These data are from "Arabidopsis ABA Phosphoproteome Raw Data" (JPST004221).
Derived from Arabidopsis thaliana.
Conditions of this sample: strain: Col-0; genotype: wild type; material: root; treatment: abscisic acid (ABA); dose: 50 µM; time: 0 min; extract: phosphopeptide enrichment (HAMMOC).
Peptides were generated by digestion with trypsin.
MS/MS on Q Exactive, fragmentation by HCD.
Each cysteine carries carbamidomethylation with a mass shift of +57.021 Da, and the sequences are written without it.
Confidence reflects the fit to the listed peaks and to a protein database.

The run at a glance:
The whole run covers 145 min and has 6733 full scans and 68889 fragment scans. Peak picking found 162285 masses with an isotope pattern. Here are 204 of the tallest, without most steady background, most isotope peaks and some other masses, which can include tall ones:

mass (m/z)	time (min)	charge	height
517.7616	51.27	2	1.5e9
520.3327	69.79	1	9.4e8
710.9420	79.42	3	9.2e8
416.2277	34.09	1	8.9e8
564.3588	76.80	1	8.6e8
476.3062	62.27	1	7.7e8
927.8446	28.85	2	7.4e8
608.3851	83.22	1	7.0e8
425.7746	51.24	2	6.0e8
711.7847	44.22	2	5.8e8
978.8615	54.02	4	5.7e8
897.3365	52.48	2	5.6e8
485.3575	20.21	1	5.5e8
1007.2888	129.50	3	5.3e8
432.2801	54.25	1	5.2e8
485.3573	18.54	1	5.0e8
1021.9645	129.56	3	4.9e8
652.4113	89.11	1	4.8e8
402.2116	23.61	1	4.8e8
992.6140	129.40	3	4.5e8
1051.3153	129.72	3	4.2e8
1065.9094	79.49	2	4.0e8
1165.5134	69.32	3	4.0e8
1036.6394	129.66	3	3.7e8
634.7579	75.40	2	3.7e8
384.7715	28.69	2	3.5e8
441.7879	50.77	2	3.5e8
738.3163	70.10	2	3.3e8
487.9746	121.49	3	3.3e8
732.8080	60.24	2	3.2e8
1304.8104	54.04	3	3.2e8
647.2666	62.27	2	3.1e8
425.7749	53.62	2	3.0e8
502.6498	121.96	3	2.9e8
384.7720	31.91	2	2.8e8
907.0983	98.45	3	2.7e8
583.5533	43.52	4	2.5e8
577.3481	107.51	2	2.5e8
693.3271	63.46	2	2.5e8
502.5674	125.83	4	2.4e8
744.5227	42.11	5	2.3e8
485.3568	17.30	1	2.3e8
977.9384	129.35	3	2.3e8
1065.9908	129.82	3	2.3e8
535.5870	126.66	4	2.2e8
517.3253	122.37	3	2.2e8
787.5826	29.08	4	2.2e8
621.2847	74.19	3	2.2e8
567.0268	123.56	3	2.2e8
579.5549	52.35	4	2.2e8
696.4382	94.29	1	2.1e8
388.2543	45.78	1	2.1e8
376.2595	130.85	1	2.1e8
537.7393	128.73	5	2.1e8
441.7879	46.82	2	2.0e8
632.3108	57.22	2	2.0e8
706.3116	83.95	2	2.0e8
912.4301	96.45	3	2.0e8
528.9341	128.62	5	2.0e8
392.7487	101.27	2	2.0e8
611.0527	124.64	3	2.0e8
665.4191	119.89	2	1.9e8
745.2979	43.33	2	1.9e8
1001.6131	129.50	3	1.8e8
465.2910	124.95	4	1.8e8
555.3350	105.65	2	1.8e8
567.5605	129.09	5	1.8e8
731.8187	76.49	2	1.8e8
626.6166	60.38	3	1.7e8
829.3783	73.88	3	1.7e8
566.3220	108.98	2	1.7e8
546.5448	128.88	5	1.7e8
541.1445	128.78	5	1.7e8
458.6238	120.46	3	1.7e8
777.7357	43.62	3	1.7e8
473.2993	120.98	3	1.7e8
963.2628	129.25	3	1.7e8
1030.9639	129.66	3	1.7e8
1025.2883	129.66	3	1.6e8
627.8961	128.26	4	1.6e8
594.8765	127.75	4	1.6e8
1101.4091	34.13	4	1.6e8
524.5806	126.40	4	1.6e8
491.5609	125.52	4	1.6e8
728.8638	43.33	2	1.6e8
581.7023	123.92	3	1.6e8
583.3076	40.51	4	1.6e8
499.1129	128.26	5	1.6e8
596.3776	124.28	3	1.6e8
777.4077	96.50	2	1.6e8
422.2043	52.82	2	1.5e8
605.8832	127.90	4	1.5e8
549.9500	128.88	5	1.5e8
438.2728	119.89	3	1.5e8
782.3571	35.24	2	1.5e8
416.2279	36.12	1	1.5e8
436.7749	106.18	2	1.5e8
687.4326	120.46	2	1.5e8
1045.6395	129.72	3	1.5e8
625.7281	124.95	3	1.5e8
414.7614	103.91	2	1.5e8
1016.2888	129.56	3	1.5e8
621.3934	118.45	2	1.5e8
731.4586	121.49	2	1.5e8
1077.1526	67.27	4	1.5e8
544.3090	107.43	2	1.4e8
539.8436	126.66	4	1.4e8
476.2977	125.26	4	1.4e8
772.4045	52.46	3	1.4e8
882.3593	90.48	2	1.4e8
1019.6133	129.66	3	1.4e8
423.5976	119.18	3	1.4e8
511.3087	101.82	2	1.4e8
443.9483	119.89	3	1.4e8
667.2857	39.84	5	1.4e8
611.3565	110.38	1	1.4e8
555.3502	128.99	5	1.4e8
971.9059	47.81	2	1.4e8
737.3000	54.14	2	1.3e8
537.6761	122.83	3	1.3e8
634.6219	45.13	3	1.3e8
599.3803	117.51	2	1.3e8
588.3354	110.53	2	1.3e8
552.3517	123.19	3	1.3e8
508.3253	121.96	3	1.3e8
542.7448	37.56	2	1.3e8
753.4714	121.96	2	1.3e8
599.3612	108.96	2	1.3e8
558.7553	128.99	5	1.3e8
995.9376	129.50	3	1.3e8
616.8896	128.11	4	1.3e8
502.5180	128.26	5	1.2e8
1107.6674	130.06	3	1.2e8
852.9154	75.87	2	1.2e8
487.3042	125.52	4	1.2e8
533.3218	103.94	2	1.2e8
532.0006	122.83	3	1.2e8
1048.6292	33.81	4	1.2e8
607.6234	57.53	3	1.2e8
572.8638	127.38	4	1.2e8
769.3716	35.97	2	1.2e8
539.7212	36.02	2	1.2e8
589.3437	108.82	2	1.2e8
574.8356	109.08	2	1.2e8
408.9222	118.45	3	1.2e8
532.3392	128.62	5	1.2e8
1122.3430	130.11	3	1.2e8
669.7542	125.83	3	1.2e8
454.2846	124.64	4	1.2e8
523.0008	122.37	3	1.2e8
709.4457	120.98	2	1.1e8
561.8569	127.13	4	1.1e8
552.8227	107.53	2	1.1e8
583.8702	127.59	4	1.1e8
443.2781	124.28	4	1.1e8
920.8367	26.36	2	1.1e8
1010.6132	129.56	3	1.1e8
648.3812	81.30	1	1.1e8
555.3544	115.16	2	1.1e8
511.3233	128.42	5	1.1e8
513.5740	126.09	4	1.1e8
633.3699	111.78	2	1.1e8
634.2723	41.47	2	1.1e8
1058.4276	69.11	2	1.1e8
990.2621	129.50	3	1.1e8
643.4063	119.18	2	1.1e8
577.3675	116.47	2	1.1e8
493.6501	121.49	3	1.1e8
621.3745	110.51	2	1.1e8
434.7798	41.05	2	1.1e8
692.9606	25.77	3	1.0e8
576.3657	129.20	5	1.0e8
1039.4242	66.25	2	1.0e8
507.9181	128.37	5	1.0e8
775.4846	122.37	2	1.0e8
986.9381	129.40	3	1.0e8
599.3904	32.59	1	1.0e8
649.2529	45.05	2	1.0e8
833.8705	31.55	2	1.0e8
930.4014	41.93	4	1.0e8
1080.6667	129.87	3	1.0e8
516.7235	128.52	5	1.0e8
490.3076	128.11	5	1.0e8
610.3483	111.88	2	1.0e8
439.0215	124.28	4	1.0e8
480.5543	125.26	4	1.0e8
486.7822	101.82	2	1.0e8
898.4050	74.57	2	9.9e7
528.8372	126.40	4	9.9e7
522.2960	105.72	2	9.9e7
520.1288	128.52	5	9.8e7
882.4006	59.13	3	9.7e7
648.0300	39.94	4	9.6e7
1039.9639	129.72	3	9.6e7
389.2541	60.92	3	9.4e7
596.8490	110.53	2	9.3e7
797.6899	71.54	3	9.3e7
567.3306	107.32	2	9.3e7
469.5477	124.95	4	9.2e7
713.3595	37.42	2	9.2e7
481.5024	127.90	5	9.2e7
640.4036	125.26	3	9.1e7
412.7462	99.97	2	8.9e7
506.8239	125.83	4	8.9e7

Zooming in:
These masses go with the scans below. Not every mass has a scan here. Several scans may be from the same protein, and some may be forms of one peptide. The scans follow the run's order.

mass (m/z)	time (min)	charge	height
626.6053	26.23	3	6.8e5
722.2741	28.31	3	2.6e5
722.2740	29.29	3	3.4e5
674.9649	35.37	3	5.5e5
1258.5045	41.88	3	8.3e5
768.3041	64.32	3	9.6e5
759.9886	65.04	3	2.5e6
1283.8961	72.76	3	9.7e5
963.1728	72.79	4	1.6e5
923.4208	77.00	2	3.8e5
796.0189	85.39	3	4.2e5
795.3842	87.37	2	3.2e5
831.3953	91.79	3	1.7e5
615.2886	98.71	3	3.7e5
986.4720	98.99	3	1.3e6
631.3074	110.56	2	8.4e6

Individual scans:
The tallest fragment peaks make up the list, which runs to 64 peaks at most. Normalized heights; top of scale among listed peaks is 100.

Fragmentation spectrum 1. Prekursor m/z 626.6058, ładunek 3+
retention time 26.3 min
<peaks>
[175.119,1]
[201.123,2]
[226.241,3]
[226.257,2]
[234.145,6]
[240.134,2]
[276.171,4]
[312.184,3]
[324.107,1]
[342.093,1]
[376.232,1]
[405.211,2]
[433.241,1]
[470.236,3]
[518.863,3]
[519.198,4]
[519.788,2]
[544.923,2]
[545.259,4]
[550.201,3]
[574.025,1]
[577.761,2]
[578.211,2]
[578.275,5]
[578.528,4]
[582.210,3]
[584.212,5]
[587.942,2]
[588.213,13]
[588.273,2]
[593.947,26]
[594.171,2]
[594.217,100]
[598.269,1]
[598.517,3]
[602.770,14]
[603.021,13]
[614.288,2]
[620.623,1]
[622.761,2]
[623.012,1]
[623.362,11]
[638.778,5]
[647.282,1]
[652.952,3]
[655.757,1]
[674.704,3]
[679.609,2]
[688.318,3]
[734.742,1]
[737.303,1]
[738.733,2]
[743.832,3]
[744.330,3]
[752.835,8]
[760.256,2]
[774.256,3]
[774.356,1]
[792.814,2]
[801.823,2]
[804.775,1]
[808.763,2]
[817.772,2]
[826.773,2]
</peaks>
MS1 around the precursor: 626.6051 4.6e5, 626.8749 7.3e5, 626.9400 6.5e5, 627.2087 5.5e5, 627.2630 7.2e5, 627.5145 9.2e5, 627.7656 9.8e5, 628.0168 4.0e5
Ion assignments:
234.145,y2 +SK
737.303,y12^2+
801.823,y13^2+ +E
276.171,b2 +FK
405.211,b3 +E
638.778,y11-H3PO4^2+
688.318,y12-H3PO4^2+
752.835,y13-H3PO4^2+
792.814,y13-H2O^2+
593.947,p-H3PO4^3+
Proposed sequence: FKEVAES(+79.97)EEEKEESK (low); else FKEVAESEEEKEES(+79.97)K (very low)
These differ only in where the modification sits.
Protein: Ran-binding protein 1 homolog b (RANBP1B, Q8RWG8) (or a close relative)

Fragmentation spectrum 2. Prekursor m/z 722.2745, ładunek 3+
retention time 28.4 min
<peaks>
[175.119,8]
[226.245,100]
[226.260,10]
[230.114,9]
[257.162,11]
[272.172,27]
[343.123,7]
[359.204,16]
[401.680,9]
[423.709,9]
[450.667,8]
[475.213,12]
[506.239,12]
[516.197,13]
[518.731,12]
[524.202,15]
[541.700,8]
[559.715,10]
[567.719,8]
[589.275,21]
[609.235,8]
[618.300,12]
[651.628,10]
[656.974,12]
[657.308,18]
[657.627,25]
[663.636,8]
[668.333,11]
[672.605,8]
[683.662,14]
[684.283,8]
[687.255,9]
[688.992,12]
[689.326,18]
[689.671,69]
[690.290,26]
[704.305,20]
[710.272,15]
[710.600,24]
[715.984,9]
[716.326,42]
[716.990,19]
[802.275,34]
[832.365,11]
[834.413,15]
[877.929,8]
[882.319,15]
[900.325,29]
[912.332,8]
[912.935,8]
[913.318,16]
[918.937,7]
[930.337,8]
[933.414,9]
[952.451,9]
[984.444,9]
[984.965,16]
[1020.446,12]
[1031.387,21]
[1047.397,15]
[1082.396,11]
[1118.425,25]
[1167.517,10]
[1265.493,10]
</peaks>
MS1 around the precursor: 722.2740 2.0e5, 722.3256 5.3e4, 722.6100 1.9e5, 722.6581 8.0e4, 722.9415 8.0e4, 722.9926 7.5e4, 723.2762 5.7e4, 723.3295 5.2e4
Ion assignments: -
Proposed sequence: unidentified

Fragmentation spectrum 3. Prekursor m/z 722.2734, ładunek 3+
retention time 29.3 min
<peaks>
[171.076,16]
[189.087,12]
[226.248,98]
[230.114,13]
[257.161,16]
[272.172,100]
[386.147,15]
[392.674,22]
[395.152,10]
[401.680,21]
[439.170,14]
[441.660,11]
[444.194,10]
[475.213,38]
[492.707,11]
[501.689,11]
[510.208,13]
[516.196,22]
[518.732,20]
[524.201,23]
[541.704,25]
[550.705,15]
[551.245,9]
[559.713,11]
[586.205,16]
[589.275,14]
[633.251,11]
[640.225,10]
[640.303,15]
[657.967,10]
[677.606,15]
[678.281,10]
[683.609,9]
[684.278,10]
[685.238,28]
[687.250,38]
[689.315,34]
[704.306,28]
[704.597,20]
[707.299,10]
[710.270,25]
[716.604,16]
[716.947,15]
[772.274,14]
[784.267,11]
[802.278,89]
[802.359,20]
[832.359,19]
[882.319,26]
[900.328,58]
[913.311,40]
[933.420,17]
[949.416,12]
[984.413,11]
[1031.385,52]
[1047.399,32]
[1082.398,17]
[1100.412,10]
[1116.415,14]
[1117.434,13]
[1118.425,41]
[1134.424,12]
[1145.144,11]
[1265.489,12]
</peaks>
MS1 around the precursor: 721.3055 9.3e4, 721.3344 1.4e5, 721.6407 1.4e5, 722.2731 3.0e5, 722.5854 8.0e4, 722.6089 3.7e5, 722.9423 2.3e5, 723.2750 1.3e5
Ion assignments: -
Proposed sequence: none found

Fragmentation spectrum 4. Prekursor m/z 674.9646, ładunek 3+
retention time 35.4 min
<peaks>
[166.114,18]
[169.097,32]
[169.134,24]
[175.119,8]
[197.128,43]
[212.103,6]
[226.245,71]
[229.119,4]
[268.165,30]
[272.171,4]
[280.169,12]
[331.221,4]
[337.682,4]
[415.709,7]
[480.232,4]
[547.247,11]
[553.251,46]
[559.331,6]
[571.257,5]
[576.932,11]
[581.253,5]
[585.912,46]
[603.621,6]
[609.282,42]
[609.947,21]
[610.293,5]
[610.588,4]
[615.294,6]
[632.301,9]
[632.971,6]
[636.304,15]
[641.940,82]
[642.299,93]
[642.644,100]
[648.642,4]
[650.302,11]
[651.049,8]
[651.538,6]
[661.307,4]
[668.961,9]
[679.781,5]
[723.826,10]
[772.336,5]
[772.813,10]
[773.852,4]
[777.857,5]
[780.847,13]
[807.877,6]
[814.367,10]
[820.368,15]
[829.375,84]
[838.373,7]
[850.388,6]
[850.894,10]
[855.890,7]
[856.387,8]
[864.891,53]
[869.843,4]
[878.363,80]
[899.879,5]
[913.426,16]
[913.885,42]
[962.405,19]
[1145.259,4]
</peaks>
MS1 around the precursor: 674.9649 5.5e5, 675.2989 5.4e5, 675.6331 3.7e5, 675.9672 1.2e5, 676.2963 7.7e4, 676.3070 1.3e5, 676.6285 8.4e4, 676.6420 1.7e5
Ion assignments:
175.119,y1 +R
331.221,y2 +R
166.114,y2^2+
559.331,y4 +VE
280.169,y4^2+
337.682,y5^2+ +D
679.781,y11^2+
772.813,y13^2+ +GE
878.363,y15^2+ +PN
585.912,y15^3+
913.885,y16^2+ +A
962.405,y17^2+ +P
641.940,y17^3+
197.128,b2 +VP
268.165,b3 +A
415.709,y7-H3PO4^2+
480.232,y8-H3PO4^2+
723.826,y13-H3PO4^2+
780.847,y14-H3PO4^2+
829.375,y15-H3PO4^2+
869.843,y15-NH3^2+
864.891,y16-H3PO4^2+
913.426,y17-H3PO4^2+
169.134,a2
642.299,p-H3PO4^3+
668.961,p-H2O^3+
169.097,internal PA
212.103,internal PN
229.119,internal VE
Proposed sequence: VPAPNGETAEES(+79.97)SDVERR (low); else VPAPNGETAEESS(+79.97)DVERR (low)
These differ only in where the modification sits.
Protein: Mitogen-activated protein kinase 8 (MPK8, Q9LM33)

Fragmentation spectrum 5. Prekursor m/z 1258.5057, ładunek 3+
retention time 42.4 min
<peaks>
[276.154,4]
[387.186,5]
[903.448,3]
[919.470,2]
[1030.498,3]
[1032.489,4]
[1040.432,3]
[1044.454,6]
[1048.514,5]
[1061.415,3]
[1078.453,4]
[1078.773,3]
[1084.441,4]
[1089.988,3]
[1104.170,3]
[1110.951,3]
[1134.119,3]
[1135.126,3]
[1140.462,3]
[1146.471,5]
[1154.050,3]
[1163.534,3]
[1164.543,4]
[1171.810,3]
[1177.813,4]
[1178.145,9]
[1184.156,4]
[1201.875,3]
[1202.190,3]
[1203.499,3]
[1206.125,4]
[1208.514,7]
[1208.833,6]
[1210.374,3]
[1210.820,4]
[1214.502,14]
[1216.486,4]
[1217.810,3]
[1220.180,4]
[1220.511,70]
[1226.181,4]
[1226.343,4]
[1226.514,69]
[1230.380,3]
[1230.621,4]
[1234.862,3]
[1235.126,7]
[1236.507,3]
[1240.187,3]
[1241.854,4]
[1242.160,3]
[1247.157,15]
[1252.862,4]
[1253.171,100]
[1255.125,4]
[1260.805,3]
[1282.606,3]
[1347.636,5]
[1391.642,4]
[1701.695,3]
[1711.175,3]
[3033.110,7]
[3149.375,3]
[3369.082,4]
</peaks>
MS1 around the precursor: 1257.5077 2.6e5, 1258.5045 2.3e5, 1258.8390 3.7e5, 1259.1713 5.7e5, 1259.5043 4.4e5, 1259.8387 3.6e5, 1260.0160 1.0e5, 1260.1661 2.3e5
Ion assignments: -
Proposed sequence: none found

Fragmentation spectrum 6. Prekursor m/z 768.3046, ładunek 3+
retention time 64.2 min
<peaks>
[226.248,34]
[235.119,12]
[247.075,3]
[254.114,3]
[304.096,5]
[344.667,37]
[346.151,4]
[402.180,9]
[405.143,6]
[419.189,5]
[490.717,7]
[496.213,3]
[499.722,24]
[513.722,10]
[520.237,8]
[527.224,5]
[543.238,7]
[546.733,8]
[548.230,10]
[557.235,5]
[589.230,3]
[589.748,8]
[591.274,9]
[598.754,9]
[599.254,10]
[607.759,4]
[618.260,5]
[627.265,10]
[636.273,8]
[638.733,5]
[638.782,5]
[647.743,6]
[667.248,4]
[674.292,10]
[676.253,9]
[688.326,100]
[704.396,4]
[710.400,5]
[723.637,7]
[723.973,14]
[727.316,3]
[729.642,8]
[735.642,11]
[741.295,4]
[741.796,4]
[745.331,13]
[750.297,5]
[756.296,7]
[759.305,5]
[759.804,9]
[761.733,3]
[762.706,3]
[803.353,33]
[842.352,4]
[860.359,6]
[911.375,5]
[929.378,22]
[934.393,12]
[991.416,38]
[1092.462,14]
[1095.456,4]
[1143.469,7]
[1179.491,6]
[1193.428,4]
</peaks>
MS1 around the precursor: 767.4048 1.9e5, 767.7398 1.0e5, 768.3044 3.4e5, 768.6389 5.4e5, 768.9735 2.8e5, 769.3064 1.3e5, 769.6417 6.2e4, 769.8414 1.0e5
Ion assignments:
419.189,y3 +RDE
520.237,y4 +T
591.274,y5 +A
688.326,y6 +P
344.667,y6^2+
803.353,y7 +D
402.180,y7^2+
934.393,y8 +M
991.416,y9 +G
496.213,y9^2+
1092.462,y10 +T
546.733,y10^2+
1179.491,y11 +S
638.782,y12^2+ +P
235.119,b2 +HP
527.224,b4 +EY
674.292,b5 +F
745.331,b6 +A
860.359,b7 +D
346.151,b3-H2O
727.316,b6-H2O
842.352,b7-H2O
929.378,b8-H3PO4
513.722,b9-H3PO4^2+
1193.428,b10-H2O
557.235,b10-H3PO4^2+
607.759,b11-H3PO4^2+
647.743,b11-H2O^2+
636.273,b12-H3PO4^2+
676.253,b12-H2O^2+
759.305,b14-H3PO4^2+
735.642,p-H3PO4^3+
247.075,internal MD
304.096,internal GMD
405.143,internal TGMD
589.230,internal PSTGMD
Proposed sequence: HPEYFADS(+79.97)PSTGMDPATRDE (very high)
Protein: Transcription initiation factor TFIID subunit 10 (TAF10, O04173)

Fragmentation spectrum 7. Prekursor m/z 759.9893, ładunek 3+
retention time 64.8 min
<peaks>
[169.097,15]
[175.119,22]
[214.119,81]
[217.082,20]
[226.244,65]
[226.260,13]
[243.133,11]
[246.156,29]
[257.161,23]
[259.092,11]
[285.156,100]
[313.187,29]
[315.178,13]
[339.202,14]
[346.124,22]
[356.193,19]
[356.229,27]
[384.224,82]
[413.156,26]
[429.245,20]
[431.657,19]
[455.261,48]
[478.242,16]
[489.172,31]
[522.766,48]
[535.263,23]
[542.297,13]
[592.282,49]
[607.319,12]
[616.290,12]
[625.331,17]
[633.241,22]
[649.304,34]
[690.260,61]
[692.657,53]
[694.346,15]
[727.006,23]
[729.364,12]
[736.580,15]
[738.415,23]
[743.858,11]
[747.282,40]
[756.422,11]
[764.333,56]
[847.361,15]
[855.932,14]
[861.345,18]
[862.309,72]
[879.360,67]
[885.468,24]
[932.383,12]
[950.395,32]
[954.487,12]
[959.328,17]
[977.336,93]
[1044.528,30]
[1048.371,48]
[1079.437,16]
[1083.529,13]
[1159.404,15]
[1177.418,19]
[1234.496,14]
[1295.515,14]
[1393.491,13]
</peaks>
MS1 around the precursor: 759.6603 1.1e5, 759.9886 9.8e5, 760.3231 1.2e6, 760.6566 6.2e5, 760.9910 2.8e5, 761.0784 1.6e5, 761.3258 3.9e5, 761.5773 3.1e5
Ion assignments:
175.119,y1 +R
246.156,y2 +A
413.156,y3 +S(+79.97)
633.241,y5 +GY
690.260,y6 +G
747.282,y7 +G
862.309,y8 +N(+0.98)
431.657,y8^2+
977.336,y9 +D
489.172,y9^2+
1048.371,y10 +A
1177.418,y11 +E
1393.491,y13 +SE
214.119,b3 +AAA
285.156,b4 +A
384.224,b5 +V
455.261,b6 +A
542.297,b7 +S
756.422,b9 +TL
885.468,b10 +E
315.178,y3-H3PO4
478.242,y4-H3PO4
535.263,y5-H3PO4
592.282,y6-H3PO4
649.304,y7-H3PO4
764.333,y8-H3PO4
879.360,y9-H3PO4
959.328,y9-H2O
950.395,y10-H3PO4
1079.437,y11-H3PO4
1159.404,y11-H2O
1295.515,y13-H3PO4
625.331,b8-H2O
738.415,b9-H2O
954.487,b11-H2O
1083.529,b12-H2O
257.161,a4
356.229,a5
217.082,internal ES
243.133,internal LE
259.092,internal EE
313.187,internal AAAV
346.124,internal ESE
Proposed sequence: AAAAVASTLESEEADN(+0.98)GGGYS(+79.97)AR (high)
Protein: Mitogen-activated protein kinase 8 (MPK8, Q9LM33)

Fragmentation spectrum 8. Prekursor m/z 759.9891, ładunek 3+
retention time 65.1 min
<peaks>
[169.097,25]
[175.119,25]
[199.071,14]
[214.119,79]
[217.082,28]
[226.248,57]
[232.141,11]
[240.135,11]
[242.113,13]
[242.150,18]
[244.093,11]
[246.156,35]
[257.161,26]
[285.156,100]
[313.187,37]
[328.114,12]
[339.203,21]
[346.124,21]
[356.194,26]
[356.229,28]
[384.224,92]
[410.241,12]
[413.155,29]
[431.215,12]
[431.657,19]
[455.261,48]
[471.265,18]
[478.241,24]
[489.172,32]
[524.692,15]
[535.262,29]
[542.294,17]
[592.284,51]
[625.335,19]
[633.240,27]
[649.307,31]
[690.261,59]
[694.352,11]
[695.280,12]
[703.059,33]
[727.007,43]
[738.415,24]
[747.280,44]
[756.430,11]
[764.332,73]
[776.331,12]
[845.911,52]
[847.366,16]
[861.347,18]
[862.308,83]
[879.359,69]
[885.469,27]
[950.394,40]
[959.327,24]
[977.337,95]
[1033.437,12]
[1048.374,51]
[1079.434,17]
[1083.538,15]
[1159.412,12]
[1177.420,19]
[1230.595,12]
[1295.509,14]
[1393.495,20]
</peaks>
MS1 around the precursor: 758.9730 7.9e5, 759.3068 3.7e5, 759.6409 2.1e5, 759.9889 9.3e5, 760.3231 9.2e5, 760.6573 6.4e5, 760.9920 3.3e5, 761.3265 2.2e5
Same precursor as scan 7 and at about the same time. Recurring here: that scan's y7, y8, y8^2+, y9, y9^2+, y10, y11 and y13.
Ion assignments:
175.119,y1 +R
246.156,y2 +A
413.155,y3 +S(+79.97)
633.240,y5 +GY
690.261,y6 +G
747.280,y7 +G
862.308,y8 +N(+0.98)
431.657,y8^2+
977.337,y9 +D
489.172,y9^2+
1048.374,y10 +A
524.692,y10^2+
1177.420,y11 +E
1393.495,y13 +SE
214.119,b3 +AAA
285.156,b4 +A
384.224,b5 +V
455.261,b6 +A
542.294,b7 +S
756.430,b9 +TL
885.469,b10 +E
1230.595,b13 +SEE
478.241,y4-H3PO4
535.262,y5-H3PO4
592.284,y6-H3PO4
649.307,y7-H3PO4
764.332,y8-H3PO4
879.359,y9-H3PO4
959.327,y9-H2O
950.394,y10-H3PO4
1079.434,y11-H3PO4
1159.412,y11-H2O
1295.509,y13-H3PO4
625.335,b8-H2O
738.415,b9-H2O
1083.538,b12-H2O
257.161,a4
356.229,a5
199.071,internal ES-H2O
217.082,internal ES
242.150,internal AAV
313.187,internal AAAV
328.114,internal ESE-H2O
346.124,internal ESE
431.215,internal STLE
Proposed sequence: AAAAVASTLESEEADN(+0.98)GGGYS(+79.97)AR (high)
Protein: Mitogen-activated protein kinase 8 (MPK8, Q9LM33)

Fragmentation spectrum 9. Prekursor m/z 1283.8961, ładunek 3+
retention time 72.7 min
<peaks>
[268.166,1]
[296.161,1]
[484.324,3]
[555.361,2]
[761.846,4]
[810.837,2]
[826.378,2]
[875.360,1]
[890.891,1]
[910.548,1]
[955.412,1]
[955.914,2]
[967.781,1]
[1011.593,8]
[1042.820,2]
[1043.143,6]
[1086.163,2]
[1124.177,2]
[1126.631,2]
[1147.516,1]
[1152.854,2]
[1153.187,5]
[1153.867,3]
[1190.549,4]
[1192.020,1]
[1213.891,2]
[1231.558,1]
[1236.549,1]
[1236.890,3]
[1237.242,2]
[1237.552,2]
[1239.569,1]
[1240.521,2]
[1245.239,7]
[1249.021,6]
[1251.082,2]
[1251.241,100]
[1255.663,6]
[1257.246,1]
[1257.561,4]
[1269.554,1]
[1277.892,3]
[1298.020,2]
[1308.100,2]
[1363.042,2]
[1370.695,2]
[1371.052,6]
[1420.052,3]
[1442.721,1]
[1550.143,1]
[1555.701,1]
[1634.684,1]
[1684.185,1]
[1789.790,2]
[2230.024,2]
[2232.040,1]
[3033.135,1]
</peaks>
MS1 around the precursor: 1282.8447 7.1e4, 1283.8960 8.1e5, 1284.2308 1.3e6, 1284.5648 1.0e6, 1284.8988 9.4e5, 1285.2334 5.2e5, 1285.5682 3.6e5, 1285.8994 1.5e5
Ion assignments:
484.324,y4
555.361,y5 +A
910.548,y9
1011.593,y10 +T
1126.631,y11 +D
1255.663,y12 +E
1370.695,y13 +D
2230.024,y21
1251.082,y23^2+ +RD
1308.100,y24^2+ +N
1152.854,y31^3+
1190.549,y32^3+ +I
810.837,b13^2+
875.360,b14^2+ +E
1298.020,b22^2+
1420.052,b24^2+ +ED
296.161,b3-H3PO4
761.846,b13-H3PO4^2+
826.378,b14-H3PO4^2+
890.891,b15-H3PO4^2+
955.412,b16-H3PO4^2+
1249.021,b22-H3PO4^2+
1371.052,b24-H3PO4^2+
1634.684,b30-H3PO4^2+
1251.241,p-H3PO4^3+
1277.892,p-H2O^3+
268.166,internal VAP
955.914,b16-H3PO4^2+ M+1
1153.187,y31^3+ M+1
Proposed sequence: (+42.01)-AS(+79.97)ISNEPERENRDEEETGANEDEDTGAQVAPIVR (low); else (+42.01)-ASIS(+79.97)NEPERENRDEEETGANEDEDTGAQVAPIVR (low)
These differ only in where the modification sits.
Protein: Ran-binding protein 1 homolog b (RANBP1B, Q8RWG8)

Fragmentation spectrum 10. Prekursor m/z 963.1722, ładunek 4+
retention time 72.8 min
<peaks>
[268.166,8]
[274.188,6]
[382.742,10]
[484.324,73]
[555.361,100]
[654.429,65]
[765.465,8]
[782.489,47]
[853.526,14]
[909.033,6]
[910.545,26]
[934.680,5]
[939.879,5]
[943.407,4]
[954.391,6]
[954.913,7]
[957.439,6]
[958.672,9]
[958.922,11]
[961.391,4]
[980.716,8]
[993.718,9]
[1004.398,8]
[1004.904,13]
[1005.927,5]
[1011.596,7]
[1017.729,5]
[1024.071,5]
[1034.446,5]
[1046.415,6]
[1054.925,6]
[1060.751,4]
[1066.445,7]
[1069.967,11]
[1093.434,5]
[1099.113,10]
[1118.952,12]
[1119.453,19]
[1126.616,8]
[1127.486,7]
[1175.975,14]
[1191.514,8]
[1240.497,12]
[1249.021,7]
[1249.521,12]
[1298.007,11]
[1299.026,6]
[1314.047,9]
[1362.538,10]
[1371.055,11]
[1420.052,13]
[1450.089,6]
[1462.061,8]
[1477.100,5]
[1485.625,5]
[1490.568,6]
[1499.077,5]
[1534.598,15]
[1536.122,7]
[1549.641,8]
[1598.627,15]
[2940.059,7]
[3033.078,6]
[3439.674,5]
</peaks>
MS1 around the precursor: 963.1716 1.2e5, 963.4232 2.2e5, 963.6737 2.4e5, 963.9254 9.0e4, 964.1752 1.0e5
Ion assignments:
274.188,y2 +VR
484.324,y4 +PI
555.361,y5 +A
654.429,y6 +V
782.489,y7 +Q
853.526,y8 +A
910.545,y9 +G
1011.596,y10 +T
1126.616,y11 +D
939.879,b15^2+
1004.398,b16^2+ +E
1054.925,b17^2+ +T
1118.952,b19^2+ +GA
1175.975,b20^2+ +N
1240.497,b21^2+ +E
1298.007,b22^2+ +D
1362.538,b23^2+ +E
1420.052,b24^2+ +D
980.716,b25^3+ +T
1499.077,b26^2+ +G
1534.598,b27^2+ +A
1598.627,b28^2+ +Q
1099.113,b29^3+ +V
765.465,y7-NH3
1005.927,b17-H3PO4^2+
1046.415,b17-NH3^2+
1034.446,b18-H3PO4^2+
1069.967,b19-H3PO4^2+
1191.514,b21-H3PO4^2+
1249.021,b22-H3PO4^2+
1371.055,b24-H3PO4^2+
1462.061,b25-NH3^2+
1450.089,b26-H3PO4^2+
1490.568,b26-NH3^2+
1549.641,b28-H3PO4^2+
958.672,p-H2O^4+
958.922,p-NH3^4+
268.166,internal VAP
1004.904,b16^2+ M+1
1119.453,b19^2+ M+1
1249.521,b22-H3PO4^2+ M+1
Proposed sequence: (+42.01)-ASIS(+79.97)NEPERENRDEEETGANEDEDTGAQVAPIVR (low); else (+42.01)-AS(+79.97)ISNEPERENRDEEETGANEDEDTGAQVAPIVR (low)
These differ only in where the modification sits.
Protein: Ran-binding protein 1 homolog b (RANBP1B, Q8RWG8)

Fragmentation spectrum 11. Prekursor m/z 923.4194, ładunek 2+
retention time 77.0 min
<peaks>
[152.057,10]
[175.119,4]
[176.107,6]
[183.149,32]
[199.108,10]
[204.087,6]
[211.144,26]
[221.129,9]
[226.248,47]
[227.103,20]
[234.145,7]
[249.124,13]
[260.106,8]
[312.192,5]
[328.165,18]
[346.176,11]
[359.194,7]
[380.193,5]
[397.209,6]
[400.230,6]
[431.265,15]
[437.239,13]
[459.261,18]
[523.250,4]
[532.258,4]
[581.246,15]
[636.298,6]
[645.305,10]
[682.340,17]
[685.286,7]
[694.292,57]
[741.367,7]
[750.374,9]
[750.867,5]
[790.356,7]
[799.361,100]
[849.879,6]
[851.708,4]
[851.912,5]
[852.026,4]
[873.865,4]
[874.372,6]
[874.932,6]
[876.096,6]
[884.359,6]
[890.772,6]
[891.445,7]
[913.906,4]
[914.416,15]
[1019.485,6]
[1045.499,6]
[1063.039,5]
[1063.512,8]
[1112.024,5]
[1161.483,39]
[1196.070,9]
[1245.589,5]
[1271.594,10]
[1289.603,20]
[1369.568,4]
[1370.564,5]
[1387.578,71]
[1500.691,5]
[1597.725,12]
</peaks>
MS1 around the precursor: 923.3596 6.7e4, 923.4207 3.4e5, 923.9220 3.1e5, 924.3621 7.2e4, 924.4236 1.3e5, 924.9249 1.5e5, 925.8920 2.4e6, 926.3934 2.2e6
Ion assignments:
234.145,y2 +SK
397.209,y3 +Y
682.340,y6 +PST
1161.483,y10
581.246,y10^2+
1387.578,y12 +PE
694.292,y12^2+
1597.725,y14 +PL
799.361,y14^2+
849.879,y15^2+ +T
249.124,b2 +FT
346.176,b3 +P
459.261,b4 +L
1063.512,y10-H3PO4
532.258,y10-H3PO4^2+
1289.603,y12-H3PO4
1369.568,y12-H2O
1370.564,y12-NH3
645.305,y12-H3PO4^2+
685.286,y12-H2O^2+
750.374,y14-H3PO4^2+
790.356,y14-H2O^2+
328.165,b3-H2O
221.129,a2
431.265,a4
914.416,p-H2O^2+
183.149,internal PL-CO
199.108,internal TP
211.144,internal PL
227.103,internal PE
312.192,internal TPL
437.239,internal PLPE
Proposed sequence: FTPLPEPNTS(+79.97)PSTYSK (high); else FTPLPEPNT(+79.97)SPSTYSK (very low)
These differ only in where the modification sits.
Protein: Protein EMBRYO DEFECTIVE 1674 (EMB1674, Q8RWD7)

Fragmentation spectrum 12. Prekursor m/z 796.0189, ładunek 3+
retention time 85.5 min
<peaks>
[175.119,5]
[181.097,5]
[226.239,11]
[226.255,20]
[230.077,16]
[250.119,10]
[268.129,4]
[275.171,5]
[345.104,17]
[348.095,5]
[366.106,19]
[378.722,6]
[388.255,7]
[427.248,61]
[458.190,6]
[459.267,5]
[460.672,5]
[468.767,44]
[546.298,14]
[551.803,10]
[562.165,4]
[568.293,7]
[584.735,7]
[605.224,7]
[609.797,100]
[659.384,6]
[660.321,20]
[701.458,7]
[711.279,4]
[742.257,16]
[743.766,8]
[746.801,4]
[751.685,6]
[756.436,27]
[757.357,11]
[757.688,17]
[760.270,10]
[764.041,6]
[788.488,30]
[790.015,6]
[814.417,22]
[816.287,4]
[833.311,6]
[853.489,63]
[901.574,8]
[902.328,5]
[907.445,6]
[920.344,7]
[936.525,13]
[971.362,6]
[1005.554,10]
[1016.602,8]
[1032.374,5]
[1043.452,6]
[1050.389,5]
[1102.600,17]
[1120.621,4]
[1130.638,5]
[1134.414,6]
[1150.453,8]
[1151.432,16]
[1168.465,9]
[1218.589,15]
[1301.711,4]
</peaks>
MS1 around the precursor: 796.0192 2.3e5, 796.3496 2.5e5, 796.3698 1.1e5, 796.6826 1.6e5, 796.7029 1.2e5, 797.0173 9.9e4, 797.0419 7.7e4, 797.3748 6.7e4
Ion assignments:
175.119,y1 +R
459.267,y4 +AVN
546.298,y5 +S
659.384,y6 +L
756.436,y7 +P
378.722,y7^2+
853.489,y8 +P
427.248,y8^2+
1218.589,y11 +PST(+79.97)
609.797,y11^2+
660.321,y12^2+ +T
230.077,b2 +ND
345.104,b3 +D
458.190,b4 +I
605.224,b5 +M(+15.99)
833.311,b7 +NN
920.344,b8 +S
1168.465,b10 +FT
936.525,y9-H3PO4
468.767,y9-H3PO4^2+
1120.621,y11-H3PO4
816.287,b7-NH3
902.328,b8-H2O
1050.389,b9-NH3
1150.453,b10-H2O
1151.432,b10-NH3
790.015,p-H2O^3+
348.095,internal PST(+79.97)-H2O
366.106,internal PST(+79.97)
Proposed sequence: NDDIM(+15.99)NNSFTPST(+79.97)PPLSAVNR (high); else NDDIM(+15.99)NNSFTPS(+79.97)TPPLSAVNR (very low)
These differ only in where the modification sits.
Protein: F6N18.8 (Q9LPJ4)

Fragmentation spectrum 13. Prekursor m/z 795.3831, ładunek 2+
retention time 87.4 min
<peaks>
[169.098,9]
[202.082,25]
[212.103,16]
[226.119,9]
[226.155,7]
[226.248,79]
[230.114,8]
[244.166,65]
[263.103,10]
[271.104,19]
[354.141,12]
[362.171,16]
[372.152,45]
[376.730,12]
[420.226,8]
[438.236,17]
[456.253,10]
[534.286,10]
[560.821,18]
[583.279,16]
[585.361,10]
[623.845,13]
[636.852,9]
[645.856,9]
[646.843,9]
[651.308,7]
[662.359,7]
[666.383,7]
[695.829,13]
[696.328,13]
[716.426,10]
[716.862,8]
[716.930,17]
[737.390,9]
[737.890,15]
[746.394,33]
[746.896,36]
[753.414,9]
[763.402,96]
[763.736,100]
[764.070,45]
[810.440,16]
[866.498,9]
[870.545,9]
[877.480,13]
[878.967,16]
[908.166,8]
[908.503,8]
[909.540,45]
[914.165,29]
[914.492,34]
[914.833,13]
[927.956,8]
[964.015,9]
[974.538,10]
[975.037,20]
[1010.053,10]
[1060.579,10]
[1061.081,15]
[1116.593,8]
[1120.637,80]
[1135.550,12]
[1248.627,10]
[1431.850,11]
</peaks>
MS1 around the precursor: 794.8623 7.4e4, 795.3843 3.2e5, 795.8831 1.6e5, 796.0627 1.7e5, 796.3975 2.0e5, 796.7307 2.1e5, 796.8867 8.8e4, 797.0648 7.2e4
Ion assignments:
244.166,y2 +PK
585.361,y5 +DLL
909.540,y8 +PNL
1120.637,y10 +PN
560.821,y10^2+
202.082,b2 +SN
226.155,y2-H2O
645.856,y12-H3PO4^2+
271.104,b3-H2O
372.152,b4-H3PO4
1248.627,b12-H3PO4
746.394,p-H3PO4^2+
651.308,internal PNPNLD
666.383,internal PNLDLL
746.896,p-H3PO4^2+ M+1
Proposed sequence: SNST(+79.97)PNPNLDLLPK (low); else SNS(+79.97)TPNPNLDLLPK (low)
These differ only in where the modification sits.
Protein: Uncharacterized protein T22E19.4 (T22E19.4, Q9C9G8)

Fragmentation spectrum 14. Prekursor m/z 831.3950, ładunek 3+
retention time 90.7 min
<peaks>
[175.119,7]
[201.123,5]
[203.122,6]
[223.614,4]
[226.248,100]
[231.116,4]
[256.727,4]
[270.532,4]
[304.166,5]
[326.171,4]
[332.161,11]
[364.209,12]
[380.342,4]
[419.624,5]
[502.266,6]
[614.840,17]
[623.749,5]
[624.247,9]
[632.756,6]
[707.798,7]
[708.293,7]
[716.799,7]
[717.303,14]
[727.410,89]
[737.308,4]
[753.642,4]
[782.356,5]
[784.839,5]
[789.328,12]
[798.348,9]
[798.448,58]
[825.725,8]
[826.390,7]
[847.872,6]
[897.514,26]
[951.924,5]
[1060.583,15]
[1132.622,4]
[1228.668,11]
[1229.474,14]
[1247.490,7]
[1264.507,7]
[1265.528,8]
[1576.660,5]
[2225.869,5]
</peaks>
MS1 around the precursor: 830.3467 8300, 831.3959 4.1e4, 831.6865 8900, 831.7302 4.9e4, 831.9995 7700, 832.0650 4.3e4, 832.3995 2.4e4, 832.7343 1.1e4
Ion assignments:
175.119,y1 +R
727.410,y6
364.209,y6^2+
798.448,y7 +A
897.514,y8 +V
1060.583,y9 +Y
1228.668,y11 +PA
614.840,y11^2+
1264.507,b11
632.756,b11^2+
716.799,b13^2+ +PA
847.872,b15^2+ +YV
1247.490,b11-NH3
623.749,b11-H2O^2+
624.247,b11-NH3^2+
707.798,b13-H2O^2+
708.293,b13-NH3^2+
789.328,b14-H2O^2+
825.725,p-NH3^3+
326.171,internal PEV
332.161,internal PAY
502.266,internal PAYVA
Proposed sequence: QDGLLHT(+79.97)TCGTPAYVAPEVINR (very low); else QDGLLHTT(+79.97)CGTPAYVAPEVINR (very low); else QDGLLHTTCGT(+79.97)PAYVAPEVINR (very low)
These differ only in where the modification sits.
Protein: CBL-interacting serine/threonine-protein kinase 2 (CIPK2, Q9LYQ8) (or a close relative)

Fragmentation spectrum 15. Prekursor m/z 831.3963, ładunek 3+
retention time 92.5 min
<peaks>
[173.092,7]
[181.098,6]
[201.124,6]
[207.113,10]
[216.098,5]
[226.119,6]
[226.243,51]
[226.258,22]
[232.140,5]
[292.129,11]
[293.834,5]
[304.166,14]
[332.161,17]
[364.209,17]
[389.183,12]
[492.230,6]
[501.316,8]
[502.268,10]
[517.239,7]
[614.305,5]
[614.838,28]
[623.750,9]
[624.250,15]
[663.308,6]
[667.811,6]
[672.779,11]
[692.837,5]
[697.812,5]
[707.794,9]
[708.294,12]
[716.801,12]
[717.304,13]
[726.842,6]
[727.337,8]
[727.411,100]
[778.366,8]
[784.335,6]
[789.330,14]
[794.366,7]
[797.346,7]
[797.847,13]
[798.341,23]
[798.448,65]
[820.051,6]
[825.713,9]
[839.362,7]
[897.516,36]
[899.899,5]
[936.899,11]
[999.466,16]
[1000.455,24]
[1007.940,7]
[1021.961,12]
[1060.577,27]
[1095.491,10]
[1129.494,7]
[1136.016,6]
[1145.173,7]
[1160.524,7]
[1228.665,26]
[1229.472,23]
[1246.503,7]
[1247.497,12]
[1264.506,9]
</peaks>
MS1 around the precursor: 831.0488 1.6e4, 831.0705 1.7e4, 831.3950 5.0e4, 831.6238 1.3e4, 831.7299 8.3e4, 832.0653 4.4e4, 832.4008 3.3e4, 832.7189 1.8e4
Ion assignments:
501.316,y4
727.411,y6 +PE
364.209,y6^2+
798.448,y7 +A
897.516,y8 +V
1060.577,y9 +Y
1228.665,y11 +PA
614.838,y11^2+
1264.506,b11
716.801,b13^2+ +PA
1246.503,b11-H2O
623.750,b11-H2O^2+
667.811,b13-H3PO4^2+
707.794,b13-H2O^2+
708.294,b13-NH3^2+
789.330,b14-H2O^2+
216.098,a2
825.713,p-NH3^3+
332.161,internal PAY
502.268,internal PAYVA
717.304,b13^2+ M+1
Proposed sequence: QDGLLHT(+79.97)TCGTPAYVAPEVINR (low); else QDGLLHTT(+79.97)CGTPAYVAPEVINR (very low); else QDGLLHTTCGT(+79.97)PAYVAPEVINR (very low)
These differ only in where the modification sits.
Protein: CBL-interacting serine/threonine-protein kinase 2 (CIPK2, Q9LYQ8) (or a close relative)

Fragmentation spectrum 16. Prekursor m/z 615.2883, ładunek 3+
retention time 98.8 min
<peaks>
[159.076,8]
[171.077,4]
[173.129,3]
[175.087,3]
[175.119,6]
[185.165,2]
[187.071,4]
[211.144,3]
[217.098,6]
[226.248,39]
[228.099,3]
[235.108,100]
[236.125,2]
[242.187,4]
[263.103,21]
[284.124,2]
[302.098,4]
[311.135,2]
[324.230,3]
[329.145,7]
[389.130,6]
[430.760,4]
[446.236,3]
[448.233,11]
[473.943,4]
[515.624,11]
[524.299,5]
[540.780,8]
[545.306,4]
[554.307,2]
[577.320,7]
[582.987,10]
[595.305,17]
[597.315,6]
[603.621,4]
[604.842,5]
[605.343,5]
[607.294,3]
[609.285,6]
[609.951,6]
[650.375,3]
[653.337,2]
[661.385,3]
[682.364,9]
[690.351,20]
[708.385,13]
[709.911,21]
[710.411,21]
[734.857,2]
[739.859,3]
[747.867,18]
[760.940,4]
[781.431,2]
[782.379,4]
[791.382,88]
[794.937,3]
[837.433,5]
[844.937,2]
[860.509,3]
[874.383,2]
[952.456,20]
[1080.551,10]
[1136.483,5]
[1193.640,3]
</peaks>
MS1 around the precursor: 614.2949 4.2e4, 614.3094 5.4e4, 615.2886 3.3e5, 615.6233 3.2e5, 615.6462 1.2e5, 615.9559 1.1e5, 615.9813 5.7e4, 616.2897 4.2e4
Ion assignments:
175.119,y1 +R
448.233,y3 +CI
595.305,y4 +F
708.385,y5 +L
837.433,y6 +E
952.456,y7 +D
1080.551,y8 +K
540.780,y8^2+
1193.640,y9 +L
597.315,y9^2+
690.351,y11^2+ +GE
747.867,y12^2+ +D
791.382,y13^2+ +S
263.103,b2 +DF
1136.483,b10
782.379,y13-H2O^2+
235.108,a2
609.285,p-H2O^3+
159.076,internal GE-CO
187.071,internal GE
242.187,internal LK
302.098,internal DGE
389.130,internal SDGE
Proposed sequence: DFSDGELKDELFCIR (very high)
Protein: Ran-binding protein 1 homolog b (RANBP1B, Q8RWG8) (or a close relative)

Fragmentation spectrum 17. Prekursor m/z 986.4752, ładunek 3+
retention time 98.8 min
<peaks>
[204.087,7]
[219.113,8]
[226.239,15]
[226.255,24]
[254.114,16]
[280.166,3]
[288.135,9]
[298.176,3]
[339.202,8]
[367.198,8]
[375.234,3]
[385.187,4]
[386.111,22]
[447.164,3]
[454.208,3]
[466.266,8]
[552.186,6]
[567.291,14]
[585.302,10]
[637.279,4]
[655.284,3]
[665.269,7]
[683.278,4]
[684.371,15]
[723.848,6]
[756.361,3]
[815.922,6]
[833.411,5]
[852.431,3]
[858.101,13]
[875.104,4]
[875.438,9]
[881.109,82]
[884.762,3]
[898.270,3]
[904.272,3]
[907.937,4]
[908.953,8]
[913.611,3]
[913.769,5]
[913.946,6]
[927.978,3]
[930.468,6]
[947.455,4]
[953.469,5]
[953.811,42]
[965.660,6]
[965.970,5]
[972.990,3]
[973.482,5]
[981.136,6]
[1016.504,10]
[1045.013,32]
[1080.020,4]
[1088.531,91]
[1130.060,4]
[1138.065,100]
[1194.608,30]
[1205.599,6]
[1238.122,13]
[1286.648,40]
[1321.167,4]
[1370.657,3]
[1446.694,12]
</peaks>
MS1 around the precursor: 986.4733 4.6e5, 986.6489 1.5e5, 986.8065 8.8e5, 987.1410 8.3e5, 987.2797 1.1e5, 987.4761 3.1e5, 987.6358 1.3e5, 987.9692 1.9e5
Ion assignments: -
Proposed sequence: none found

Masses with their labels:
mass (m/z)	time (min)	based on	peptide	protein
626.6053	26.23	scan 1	FKEVAES(+79.97)EEEKEESK (site uncertain)	RANBP1B (or a close relative)
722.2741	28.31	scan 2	unlabelled	-
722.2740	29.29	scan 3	unlabelled	-
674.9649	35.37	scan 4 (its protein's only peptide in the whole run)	VPAPNGETAEES(+79.97)SDVERR (site uncertain)	MPK8 (rests on one peptide)
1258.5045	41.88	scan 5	unlabelled	-
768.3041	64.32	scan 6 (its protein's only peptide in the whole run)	HPEYFADS(+79.97)PSTGMDPATRDE	TAF10 (rests on one peptide)
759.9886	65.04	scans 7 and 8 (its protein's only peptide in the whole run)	AAAAVASTLESEEADN(+0.98)GGGYS(+79.97)AR	MPK8 (rests on one peptide)
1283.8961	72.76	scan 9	(+42.01)-AS(+79.97)ISNEPERENRDEEETGANEDEDTGAQVAPIVR (site uncertain)	RANBP1B
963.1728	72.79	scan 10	(+42.01)-ASIS(+79.97)NEPERENRDEEETGANEDEDTGAQVAPIVR (site uncertain)	RANBP1B
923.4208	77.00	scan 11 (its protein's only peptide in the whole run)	FTPLPEPNTS(+79.97)PSTYSK (site uncertain)	EMB1674 (rests on one peptide)
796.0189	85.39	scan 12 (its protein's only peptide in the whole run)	NDDIM(+15.99)NNSFTPST(+79.97)PPLSAVNR (site uncertain)	F6N18.8 (Q9LPJ4) (rests on one peptide)
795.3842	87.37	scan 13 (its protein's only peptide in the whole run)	SNST(+79.97)PNPNLDLLPK (site uncertain)	T22E19.4 (rests on one peptide)
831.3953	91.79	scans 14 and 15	QDGLLHT(+79.97)TCGTPAYVAPEVINR (site uncertain)	CIPK2 (or a close relative)
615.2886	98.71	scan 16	DFSDGELKDELFCIR	RANBP1B (or a close relative)
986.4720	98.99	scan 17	unlabelled	-
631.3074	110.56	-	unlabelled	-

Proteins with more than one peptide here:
- Scans 1, 9, 10 and 16: 3 peptides of Ran-binding protein 1 homolog b (RANBP1B, Q8RWG8). These scans cover residues 2-35, 127-141 and 155-169 of its 217 residues. 2 of the peptides could also come from a close relative.
- Scans 4, 7 and 8: 2 peptides of Mitogen-activated protein kinase 8 (MPK8, Q9LM33). These scans cover residues 501-541 of its 589 residues.